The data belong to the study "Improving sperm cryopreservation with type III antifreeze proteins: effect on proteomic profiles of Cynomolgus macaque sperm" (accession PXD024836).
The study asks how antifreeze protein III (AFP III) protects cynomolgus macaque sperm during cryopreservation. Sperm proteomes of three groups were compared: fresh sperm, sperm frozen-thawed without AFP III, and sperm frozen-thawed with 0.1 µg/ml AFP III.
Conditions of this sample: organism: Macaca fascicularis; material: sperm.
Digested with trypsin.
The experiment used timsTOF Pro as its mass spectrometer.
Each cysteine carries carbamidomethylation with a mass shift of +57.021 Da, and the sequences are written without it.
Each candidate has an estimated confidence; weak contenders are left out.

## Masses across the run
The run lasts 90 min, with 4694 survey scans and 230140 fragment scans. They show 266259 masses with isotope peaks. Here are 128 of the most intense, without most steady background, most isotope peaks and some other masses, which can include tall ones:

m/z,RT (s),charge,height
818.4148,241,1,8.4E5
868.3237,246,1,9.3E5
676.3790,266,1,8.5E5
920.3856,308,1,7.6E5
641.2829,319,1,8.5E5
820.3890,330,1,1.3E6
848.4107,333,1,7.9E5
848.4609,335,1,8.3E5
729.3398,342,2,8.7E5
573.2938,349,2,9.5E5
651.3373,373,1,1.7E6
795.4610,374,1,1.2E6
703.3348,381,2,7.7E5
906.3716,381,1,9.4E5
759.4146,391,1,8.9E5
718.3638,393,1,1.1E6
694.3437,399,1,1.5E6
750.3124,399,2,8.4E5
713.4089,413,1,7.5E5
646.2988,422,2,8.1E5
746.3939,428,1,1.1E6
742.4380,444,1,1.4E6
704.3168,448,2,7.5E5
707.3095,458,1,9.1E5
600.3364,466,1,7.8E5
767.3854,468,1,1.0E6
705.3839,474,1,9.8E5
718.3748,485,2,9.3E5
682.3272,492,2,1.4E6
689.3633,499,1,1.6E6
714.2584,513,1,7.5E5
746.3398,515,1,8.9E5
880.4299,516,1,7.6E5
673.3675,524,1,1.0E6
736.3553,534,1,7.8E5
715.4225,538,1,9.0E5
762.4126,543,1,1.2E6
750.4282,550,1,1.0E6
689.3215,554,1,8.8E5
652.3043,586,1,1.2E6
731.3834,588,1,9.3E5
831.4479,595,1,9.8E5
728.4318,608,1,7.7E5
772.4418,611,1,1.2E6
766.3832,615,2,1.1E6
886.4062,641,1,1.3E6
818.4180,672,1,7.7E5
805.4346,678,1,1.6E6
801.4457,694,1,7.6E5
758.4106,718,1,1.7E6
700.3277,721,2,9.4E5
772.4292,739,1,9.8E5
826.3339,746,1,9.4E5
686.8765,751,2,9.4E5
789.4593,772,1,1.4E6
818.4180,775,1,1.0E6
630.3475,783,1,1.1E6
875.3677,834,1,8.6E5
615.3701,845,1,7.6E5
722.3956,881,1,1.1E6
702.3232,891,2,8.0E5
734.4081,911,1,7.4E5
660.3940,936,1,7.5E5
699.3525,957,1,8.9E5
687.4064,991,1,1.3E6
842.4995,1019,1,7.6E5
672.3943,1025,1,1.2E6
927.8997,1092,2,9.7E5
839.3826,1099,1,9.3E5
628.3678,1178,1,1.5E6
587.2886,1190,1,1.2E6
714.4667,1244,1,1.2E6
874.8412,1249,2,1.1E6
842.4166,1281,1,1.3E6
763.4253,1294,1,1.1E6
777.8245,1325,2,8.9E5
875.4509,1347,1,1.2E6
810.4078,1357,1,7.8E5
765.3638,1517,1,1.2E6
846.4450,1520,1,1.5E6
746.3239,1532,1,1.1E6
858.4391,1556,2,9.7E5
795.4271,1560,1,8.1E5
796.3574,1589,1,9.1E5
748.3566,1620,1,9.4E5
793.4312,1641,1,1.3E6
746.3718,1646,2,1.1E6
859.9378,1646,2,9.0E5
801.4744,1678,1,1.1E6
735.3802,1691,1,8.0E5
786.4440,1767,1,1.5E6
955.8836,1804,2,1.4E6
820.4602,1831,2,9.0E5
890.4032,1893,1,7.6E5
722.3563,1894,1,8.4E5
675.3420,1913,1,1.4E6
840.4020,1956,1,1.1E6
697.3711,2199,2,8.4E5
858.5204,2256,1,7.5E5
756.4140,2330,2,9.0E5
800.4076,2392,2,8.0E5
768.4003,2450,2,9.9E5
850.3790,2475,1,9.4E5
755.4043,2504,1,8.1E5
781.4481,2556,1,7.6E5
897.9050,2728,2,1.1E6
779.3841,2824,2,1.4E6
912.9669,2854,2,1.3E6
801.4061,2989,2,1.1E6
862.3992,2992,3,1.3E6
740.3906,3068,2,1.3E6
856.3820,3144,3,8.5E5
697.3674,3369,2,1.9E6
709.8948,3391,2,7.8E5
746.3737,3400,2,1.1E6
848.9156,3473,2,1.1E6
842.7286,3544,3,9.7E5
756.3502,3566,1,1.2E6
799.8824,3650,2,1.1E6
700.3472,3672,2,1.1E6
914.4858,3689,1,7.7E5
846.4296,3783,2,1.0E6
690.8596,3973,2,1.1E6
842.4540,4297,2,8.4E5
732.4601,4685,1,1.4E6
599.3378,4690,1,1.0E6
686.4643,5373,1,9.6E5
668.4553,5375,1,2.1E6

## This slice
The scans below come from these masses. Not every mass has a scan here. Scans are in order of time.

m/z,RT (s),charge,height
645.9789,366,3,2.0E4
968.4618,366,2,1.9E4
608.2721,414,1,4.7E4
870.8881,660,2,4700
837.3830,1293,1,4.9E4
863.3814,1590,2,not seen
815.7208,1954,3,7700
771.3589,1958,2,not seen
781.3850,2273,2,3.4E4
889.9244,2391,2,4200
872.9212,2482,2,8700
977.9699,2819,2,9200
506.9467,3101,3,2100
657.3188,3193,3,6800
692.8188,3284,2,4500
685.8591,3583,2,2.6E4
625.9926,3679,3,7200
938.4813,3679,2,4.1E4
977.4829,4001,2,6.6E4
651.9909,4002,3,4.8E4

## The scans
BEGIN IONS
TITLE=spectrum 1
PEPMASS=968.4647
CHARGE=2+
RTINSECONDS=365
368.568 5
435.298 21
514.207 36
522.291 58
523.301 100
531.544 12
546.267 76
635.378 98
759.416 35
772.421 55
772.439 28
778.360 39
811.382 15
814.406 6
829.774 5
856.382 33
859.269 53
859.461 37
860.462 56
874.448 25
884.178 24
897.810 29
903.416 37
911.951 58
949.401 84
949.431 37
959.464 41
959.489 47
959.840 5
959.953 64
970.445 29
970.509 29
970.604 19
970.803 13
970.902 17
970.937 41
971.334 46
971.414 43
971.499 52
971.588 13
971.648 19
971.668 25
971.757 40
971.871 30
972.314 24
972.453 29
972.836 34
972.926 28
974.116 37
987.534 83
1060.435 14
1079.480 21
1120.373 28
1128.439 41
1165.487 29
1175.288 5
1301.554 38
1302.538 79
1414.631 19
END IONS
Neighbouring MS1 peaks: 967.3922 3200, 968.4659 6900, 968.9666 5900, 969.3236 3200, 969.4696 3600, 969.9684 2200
Peak annotations: y8 (949.401); y11 (1301.554); y12 (1414.631); y16(2+) (911.951); b5 (522.291); b6 (635.378); b7 (772.439); b8 (859.461); b9 (987.534); y9-17 (1060.435); y16-17(2+) (903.416); b9-17 (970.509); prec-18(2+) (959.464); prec-17(2+) (959.953)
Call: LLGTHLHSQPSCSQQSR - 0.90

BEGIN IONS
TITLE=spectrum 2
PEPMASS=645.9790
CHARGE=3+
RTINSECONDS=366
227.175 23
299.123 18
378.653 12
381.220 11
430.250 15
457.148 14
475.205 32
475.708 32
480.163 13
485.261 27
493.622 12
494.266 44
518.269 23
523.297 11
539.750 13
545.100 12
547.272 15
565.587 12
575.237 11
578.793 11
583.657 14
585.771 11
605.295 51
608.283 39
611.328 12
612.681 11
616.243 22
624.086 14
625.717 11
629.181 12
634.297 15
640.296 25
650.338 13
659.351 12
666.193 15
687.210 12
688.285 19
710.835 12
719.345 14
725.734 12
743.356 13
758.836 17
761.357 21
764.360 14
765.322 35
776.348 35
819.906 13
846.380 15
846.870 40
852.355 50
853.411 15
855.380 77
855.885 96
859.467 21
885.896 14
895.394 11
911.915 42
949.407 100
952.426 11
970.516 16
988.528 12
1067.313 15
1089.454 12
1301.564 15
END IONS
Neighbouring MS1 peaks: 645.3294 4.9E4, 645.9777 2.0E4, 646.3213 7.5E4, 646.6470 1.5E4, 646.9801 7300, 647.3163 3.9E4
The same neutral mass as scan 1, in a different charge state and at about the same time. The peaks in common include that scan's b8, y8 and y11.
Peak annotations: y4 (518.269); y5 (605.295); y6 (765.322); y7 (852.355); y8 (949.407); y8(2+) (475.205); y11 (1301.564); y13(2+) (776.348); y15(2+) (855.380); y16(2+) (911.915); y16(3+) (608.283); b2 (227.175); b8 (859.467); b9(2+) (494.266); y15-18(2+) (846.380); y15-17(2+) (846.870); b9-17 (970.516); b9-18(2+) (485.261); prec-17(3+) (640.296); y8(2+) iso1 (475.708); y15(2+) iso1 (855.885)
Call: LLGTHLHSQPSCSQQSR - 0.99

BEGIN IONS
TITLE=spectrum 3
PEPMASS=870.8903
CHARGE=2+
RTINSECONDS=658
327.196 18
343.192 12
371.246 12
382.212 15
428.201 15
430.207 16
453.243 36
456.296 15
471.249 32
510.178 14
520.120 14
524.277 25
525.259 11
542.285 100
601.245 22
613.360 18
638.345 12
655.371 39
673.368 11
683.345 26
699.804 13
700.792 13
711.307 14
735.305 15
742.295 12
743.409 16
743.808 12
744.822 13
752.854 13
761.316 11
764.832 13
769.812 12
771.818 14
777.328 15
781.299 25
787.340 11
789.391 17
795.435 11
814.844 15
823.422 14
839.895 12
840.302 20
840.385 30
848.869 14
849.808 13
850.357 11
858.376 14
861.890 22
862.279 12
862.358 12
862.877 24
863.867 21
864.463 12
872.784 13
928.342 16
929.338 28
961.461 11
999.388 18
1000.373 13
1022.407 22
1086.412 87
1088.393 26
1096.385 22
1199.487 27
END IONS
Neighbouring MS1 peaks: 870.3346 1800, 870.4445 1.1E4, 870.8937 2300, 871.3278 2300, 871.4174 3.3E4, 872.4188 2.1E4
Peak annotations: y7 (781.299); y8 (928.342); y9 (999.388); y10 (1086.412); y11 (1199.487); y13(2+) (699.804); b4 (343.192); b5 (471.249); b6 (542.285); b7 (655.371); y10-64 (1022.407); y15-18(2+) (769.812); b5-18 (453.243); b6-18 (524.277); b6-17 (525.259); b7-17 (638.345); b9-18 (795.435); prec-18(2+) (861.890); prec-17(2+) (862.358)
Call: IAASQAISAM[Oxidation]CENSGSK - 0.90

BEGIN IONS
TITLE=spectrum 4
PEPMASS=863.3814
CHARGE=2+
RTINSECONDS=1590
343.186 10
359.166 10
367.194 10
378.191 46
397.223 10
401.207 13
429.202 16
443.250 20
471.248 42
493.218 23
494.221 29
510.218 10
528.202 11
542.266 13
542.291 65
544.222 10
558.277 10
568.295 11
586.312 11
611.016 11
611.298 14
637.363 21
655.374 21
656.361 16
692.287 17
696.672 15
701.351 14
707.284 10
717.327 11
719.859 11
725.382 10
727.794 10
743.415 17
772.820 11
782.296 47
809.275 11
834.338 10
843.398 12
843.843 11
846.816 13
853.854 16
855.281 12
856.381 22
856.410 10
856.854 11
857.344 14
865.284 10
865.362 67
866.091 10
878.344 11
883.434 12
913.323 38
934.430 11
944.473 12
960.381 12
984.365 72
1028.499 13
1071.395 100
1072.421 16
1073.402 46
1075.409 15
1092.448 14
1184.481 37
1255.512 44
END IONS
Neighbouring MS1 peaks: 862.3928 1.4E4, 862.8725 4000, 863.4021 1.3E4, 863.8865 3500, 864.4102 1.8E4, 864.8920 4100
Relative to scan 3, the neutral mass is about 15.02 Da lighter. Recurring here: that scan's b4, b5, b6 and b7. Moved by the same mass, divided by the ion's charge: that scan's y8 to 913.323, y9 to 984.365, y10 to 1071.395, y11 to 1184.481, y13(2+) to 692.287.
Peak annotations: y4 (378.191); y5 (493.218); y7 (782.296); y8 (913.323); y9 (984.365); y10 (1071.395); y11 (1184.481); y12 (1255.512); y13(2+) (692.287); b4 (343.186); b5 (471.248); b6 (542.291); b7 (655.374); b10 (944.473); b7-18 (637.363); b8-17 (725.382)
Call: IAASQAISAMCEN[Deamidated]SGSK - 0.98

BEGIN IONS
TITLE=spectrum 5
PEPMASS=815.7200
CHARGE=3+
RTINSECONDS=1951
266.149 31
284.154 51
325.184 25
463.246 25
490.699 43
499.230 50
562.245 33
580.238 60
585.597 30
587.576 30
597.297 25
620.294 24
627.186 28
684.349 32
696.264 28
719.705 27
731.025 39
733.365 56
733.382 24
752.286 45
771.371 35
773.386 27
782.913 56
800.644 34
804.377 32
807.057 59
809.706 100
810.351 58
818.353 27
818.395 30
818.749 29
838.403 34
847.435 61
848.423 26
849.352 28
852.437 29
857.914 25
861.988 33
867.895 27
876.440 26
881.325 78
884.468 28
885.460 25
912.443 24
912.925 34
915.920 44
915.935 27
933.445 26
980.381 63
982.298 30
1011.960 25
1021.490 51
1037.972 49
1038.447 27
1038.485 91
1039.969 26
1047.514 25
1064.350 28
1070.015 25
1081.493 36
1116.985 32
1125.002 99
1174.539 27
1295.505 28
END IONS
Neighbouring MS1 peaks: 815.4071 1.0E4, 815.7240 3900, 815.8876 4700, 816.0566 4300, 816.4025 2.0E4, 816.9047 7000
Peak annotations: y5 (580.238); y7 (752.286); y8 (881.325); y9 (980.381); y9(2+) (490.699); y17(2+) (915.935); y19(2+) (1037.972); y20(2+) (1081.493); y21(2+) (1125.002); y22(2+) (1174.539); b3 (284.154); b14(2+) (733.382); b15(2+) (782.913); b16(2+) (847.435); b18(2+) (933.445); b21(2+) (1070.015); b3-18 (266.149); b6-18 (597.297); prec-18(3+) (809.706)
Call: PVSSPFPTKPLEGQVEGDSGECK - 0.90

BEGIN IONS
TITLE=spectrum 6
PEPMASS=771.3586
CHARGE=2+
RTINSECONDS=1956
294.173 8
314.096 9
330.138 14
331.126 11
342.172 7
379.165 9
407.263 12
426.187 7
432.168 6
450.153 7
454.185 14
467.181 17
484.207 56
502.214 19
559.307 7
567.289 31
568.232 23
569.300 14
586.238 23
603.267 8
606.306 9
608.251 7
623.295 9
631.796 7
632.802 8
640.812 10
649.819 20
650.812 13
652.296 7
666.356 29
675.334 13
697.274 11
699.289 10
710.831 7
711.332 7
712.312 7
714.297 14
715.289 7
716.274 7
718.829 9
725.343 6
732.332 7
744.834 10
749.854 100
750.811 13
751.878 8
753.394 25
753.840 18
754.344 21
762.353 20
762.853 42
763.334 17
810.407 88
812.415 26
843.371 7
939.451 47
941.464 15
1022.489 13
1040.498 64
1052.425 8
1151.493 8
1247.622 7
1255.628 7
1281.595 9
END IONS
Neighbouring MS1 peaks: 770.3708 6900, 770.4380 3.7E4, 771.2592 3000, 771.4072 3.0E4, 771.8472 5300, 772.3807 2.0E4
Peak annotations: y2 (294.173); y3 (407.263); y4 (567.289); y5 (666.356); y6 (753.394); y7 (810.407); y8 (939.451); y9 (1040.498); y10(2+) (606.306); y11(2+) (649.819); b3 (331.126); b4 (502.214); b5 (603.267); b10(2+) (568.232); y9-18 (1022.489); y11-17 (1281.595); y11-18(2+) (640.812); b3-17 (314.096); b4-18 (484.207); b5-17 (586.238); b6-18 (714.297); b6-17 (715.289); prec-18(2+) (762.353); prec-17(2+) (762.853)
Call: DQSK[Carbamyl]TEGSVCLFK - 0.90

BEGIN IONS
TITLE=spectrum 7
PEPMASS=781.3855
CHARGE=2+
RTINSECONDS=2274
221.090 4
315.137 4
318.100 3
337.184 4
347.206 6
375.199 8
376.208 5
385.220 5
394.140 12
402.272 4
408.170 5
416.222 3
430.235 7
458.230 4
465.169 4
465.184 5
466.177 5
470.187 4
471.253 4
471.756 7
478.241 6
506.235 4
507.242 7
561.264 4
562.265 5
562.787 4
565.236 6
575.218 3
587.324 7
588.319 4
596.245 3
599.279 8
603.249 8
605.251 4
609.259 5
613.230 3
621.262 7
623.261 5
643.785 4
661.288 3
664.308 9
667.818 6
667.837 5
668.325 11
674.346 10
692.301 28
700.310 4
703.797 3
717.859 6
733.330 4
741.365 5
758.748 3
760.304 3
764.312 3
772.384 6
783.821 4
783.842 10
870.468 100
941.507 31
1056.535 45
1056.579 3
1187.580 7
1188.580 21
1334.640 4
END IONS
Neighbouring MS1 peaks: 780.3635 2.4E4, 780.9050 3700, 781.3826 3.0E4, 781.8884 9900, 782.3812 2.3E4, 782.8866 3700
Peak annotations: y7 (587.324); y8 (674.346); y10 (870.468); y11 (941.507); y11(2+) (471.253); y12 (1056.535); y13 (1187.580); y14 (1334.640); y14(2+) (667.837); b4 (375.199); b5 (506.235); b6 (621.262); b7 (692.301); b13 (1188.580); b6-18 (603.249); a4 (347.206); a5 (478.241); a7 (664.308); prec-18(2+) (772.384); internal FMD (394.140)
Call: GAVFMDAPVSGGVGAAR - 0.99

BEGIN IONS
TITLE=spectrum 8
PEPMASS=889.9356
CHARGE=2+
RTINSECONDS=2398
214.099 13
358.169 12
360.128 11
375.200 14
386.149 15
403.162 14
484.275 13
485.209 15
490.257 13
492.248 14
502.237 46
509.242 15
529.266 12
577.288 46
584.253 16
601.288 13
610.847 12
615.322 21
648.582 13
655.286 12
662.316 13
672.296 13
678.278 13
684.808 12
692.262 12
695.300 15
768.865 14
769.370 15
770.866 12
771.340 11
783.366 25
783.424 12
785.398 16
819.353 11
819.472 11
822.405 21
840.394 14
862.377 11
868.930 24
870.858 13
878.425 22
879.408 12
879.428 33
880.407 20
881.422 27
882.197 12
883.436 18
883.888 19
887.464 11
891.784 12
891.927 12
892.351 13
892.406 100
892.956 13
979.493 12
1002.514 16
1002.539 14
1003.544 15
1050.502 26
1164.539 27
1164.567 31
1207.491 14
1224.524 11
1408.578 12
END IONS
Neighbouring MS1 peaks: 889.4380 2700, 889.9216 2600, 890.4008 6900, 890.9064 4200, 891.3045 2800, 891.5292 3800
Peak annotations: y5 (577.288); y8 (878.425); y10 (1050.502); y11 (1164.567); y14(2+) (768.865); b4 (502.237); b5 (615.322); b3-17 (386.149); b4-17 (485.209); b7-17 (783.366); b8-18 (883.436); prec-17(2+) (881.422); y14(2+) iso1 (769.370)
Call: AK[Carbamyl]CVINATGPFTDSVR - 0.25; [Carbamyl]-AKCVINATGPFTDSVR - 0.15
Positional isomers that this scan does not fully resolve.

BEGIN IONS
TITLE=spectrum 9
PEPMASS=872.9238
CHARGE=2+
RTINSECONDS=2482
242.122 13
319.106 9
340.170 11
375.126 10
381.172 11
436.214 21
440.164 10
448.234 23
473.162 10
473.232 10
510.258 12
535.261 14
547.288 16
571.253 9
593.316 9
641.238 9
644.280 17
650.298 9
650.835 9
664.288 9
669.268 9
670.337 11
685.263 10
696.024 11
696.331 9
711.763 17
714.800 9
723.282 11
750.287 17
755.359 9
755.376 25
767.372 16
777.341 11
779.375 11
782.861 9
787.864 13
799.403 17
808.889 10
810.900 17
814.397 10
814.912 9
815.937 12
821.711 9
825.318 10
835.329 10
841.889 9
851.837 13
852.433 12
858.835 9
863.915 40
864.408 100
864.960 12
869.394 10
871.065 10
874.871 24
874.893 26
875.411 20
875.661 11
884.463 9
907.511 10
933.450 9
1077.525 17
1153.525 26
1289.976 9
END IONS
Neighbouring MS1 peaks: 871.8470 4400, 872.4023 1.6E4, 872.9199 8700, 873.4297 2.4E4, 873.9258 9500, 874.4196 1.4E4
Peak annotations: y4 (535.261); y8 (933.450); y10 (1153.525); y14(2+) (808.889); b6 (755.376); b14-17(2+) (777.341); prec-18(2+) (863.915); prec-17(2+) (864.408)
Call: QINVHYGGVQNLCSR - 0.60

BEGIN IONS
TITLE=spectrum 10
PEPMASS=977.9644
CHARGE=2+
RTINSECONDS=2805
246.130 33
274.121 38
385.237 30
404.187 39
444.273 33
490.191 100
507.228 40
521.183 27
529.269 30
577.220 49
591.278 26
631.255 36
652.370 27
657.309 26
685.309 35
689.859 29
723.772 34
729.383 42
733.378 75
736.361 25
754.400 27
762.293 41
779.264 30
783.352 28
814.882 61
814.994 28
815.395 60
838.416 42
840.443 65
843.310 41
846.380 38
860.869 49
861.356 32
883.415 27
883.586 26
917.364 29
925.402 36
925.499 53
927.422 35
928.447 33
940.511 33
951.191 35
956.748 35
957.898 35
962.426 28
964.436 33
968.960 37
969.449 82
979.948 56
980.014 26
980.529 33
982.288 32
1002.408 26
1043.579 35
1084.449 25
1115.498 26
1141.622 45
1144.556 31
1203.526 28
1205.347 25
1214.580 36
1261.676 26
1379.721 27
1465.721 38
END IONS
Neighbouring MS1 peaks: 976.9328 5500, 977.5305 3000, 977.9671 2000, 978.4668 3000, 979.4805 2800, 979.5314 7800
Peak annotations: y6 (652.370); y8 (840.443); y13(2+) (689.859); y14(2+) (733.378); b2 (274.121); b4 (490.191); b8 (917.364); b10 (1115.498); prec-18(2+) (968.960); prec-17(2+) (969.449)
Call: LCSESPENVVSTTGFSIK - 0.90

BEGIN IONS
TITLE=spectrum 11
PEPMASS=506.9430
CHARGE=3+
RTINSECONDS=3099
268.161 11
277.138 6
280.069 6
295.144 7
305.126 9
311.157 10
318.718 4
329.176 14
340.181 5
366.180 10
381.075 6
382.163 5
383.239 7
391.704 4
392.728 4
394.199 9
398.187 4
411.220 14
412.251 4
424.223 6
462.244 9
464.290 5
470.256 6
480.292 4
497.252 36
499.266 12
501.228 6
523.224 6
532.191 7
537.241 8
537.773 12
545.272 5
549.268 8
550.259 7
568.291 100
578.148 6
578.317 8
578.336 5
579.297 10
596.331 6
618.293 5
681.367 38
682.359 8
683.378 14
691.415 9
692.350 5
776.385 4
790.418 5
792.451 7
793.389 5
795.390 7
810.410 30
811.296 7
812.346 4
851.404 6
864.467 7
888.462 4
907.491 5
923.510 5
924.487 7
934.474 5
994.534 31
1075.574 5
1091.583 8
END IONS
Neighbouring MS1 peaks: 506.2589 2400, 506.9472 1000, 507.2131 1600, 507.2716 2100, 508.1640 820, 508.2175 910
Peak annotations: y4 (497.252); y5 (568.291); y6 (681.367); y7 (810.410); y8 (923.510); y8(2+) (462.244); y9 (994.534); y10 (1091.583); b3 (329.176); b6 (596.331); y2-17 (295.144); y3-17 (366.180); y7-17 (793.389); y10-17(2+) (537.773); b4-17 (411.220); b6-18 (578.336); b6-17 (579.297); b7-18 (691.415); internal VPA (268.161)
Call: QSIVPALEIANAHR - 0.99

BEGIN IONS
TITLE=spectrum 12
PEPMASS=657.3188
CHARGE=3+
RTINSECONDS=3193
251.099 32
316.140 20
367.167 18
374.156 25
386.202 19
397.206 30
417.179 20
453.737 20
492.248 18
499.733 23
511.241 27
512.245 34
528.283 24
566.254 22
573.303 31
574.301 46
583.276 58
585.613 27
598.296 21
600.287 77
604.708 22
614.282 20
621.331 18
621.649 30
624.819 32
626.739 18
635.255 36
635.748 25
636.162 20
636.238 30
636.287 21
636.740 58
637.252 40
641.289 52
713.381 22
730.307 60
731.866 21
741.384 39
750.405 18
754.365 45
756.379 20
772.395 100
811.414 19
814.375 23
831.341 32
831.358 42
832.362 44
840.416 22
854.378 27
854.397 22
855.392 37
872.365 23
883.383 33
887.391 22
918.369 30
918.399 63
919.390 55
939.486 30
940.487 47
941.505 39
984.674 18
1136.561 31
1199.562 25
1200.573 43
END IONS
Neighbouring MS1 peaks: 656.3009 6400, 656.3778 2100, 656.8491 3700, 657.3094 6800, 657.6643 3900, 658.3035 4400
Peak annotations: y4 (512.245); y5 (583.276); y6 (730.307); y7 (831.358); y8 (918.399); y11 (1199.562); y11(2+) (600.287); b4 (397.206); b5 (511.241); b9 (939.486); y5-17 (566.254); y8-64 (854.397); b6-17 (641.289); b7-17 (754.365); internal PTNFL (573.303); y7 iso1 (832.362)
Call: PTPTNFLPAISTM[Oxidation]ASSYR - 0.99

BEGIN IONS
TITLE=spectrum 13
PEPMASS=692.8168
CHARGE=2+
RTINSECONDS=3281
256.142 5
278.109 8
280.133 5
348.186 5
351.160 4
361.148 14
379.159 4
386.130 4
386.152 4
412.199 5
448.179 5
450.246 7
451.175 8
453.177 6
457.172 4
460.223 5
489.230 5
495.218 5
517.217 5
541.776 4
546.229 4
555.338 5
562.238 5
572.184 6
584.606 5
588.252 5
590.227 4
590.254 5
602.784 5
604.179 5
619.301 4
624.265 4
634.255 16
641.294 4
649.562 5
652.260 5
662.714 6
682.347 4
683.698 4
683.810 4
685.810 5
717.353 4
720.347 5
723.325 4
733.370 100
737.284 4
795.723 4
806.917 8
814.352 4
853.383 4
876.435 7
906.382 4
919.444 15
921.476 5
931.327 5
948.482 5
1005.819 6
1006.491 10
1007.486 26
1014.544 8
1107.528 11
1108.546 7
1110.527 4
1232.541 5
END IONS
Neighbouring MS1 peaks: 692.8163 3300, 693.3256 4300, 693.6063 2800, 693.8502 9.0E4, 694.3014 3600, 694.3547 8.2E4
Peak annotations: y3 (450.246); y5 (733.370); y6 (919.444); y6(2+) (460.223); y7 (1006.491); y8 (1107.528); b2 (278.109); b3 (379.159); b5 (652.260); y4-17 (619.301); y9-17(2+) (602.784); b3-18 (361.148); b4-18 (448.179); b5-18 (634.255); a3 (351.160); prec-18(2+) (683.810)
Call: YNTSWPWQFR - 0.99

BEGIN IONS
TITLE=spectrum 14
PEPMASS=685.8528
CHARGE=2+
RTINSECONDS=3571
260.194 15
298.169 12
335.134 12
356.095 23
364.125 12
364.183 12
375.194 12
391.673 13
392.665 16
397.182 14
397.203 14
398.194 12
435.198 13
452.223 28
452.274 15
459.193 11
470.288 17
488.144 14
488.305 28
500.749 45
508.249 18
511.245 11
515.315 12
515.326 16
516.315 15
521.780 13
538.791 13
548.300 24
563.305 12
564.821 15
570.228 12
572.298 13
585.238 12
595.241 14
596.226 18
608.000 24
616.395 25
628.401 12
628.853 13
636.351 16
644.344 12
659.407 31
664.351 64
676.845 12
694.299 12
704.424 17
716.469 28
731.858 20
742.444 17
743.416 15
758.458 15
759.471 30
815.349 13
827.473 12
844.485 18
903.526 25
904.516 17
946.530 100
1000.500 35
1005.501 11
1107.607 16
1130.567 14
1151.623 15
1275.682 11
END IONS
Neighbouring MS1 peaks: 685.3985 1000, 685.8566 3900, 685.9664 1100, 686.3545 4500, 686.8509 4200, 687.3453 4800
Peak annotations: no assignments
Call: no reliable match

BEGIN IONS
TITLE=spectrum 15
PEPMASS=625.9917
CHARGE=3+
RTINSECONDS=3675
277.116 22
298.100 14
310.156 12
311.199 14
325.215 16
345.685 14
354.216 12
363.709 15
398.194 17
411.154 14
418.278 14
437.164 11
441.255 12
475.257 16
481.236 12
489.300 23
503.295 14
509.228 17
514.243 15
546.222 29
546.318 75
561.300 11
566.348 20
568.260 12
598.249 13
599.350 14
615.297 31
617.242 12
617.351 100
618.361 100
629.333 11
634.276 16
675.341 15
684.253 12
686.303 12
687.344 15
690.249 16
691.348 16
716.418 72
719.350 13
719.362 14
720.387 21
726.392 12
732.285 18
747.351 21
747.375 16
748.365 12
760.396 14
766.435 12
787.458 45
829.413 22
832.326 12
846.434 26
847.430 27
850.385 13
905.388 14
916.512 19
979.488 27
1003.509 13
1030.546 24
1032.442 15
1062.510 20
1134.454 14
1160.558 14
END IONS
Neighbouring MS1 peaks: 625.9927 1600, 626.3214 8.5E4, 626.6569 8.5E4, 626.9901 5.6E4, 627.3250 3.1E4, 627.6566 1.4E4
Peak annotations: y5 (489.300); y6 (546.318); y7 (617.351); y8 (716.418); y9 (787.458); y11 (1030.546); b4 (475.257); b7 (747.375); b8 (846.434); b11 (1160.558); y7-18 (599.350); b6-18 (615.297); b8-17 (829.413); a7 (719.362); b8 iso1 (847.430)
Call: IVFDSANVDQAVAGALASK - 0.90

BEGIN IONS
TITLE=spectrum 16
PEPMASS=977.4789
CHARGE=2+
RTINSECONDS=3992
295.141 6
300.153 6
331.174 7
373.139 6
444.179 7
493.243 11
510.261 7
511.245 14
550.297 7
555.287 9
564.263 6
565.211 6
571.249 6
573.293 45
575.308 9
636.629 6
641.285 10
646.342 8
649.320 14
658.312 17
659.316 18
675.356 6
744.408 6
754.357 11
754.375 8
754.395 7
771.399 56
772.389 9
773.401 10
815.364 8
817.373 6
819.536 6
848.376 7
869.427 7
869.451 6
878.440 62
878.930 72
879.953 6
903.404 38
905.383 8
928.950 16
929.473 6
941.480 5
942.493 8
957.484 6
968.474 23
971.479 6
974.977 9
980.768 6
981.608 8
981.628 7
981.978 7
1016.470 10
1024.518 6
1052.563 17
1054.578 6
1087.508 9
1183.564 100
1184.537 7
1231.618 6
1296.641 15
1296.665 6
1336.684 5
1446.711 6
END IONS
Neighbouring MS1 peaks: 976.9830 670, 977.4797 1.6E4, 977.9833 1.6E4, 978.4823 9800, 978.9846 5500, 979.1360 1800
Relative to scan 12, the neutral mass is about 15.99 Da lighter. Recurring here: scan 12's b5. Shifted by that mass: that scan's y7 to 815.364, y11 to 1183.564.
Peak annotations: y7 (815.364); y11 (1183.564); y12 (1296.665); y16(2+) (878.440); y17(2+) (928.950); b5 (511.245); b6 (658.312); b7 (771.399); b10 (1052.563); y16-18(2+) (869.427); b5-18 (493.243); b6-17 (641.285); b7-17 (754.375); prec-18(2+) (968.474); internal TPT (300.153); internal PTNFL (573.293)
Call: PTPTNFLPAISTMASSYR - 0.90

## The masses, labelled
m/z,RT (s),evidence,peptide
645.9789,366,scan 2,LLGTHLHSQPSCSQQSR
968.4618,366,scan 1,LLGTHLHSQPSCSQQSR
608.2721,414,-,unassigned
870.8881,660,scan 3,IAASQAISAM[Oxidation]CENSGSK
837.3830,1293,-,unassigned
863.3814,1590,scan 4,IAASQAISAMCEN[Deamidated]SGSK
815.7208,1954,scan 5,PVSSPFPTKPLEGQVEGDSGECK
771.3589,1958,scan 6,DQSK[Carbamyl]TEGSVCLFK
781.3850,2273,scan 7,GAVFMDAPVSGGVGAAR
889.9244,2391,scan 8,AK[Carbamyl]CVINATGPFTDSVR (only a guess)
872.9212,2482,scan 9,QINVHYGGVQNLCSR (uncertain)
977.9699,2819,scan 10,LCSESPENVVSTTGFSIK
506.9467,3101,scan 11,QSIVPALEIANAHR
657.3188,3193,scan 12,PTPTNFLPAISTM[Oxidation]ASSYR
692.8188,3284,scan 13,YNTSWPWQFR
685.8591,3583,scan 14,unassigned
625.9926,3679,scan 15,IVFDSANVDQAVAGALASK
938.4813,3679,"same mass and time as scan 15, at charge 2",IVFDSANVDQAVAGALASK
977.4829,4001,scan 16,PTPTNFLPAISTMASSYR
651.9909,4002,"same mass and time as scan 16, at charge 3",PTPTNFLPAISTMASSYR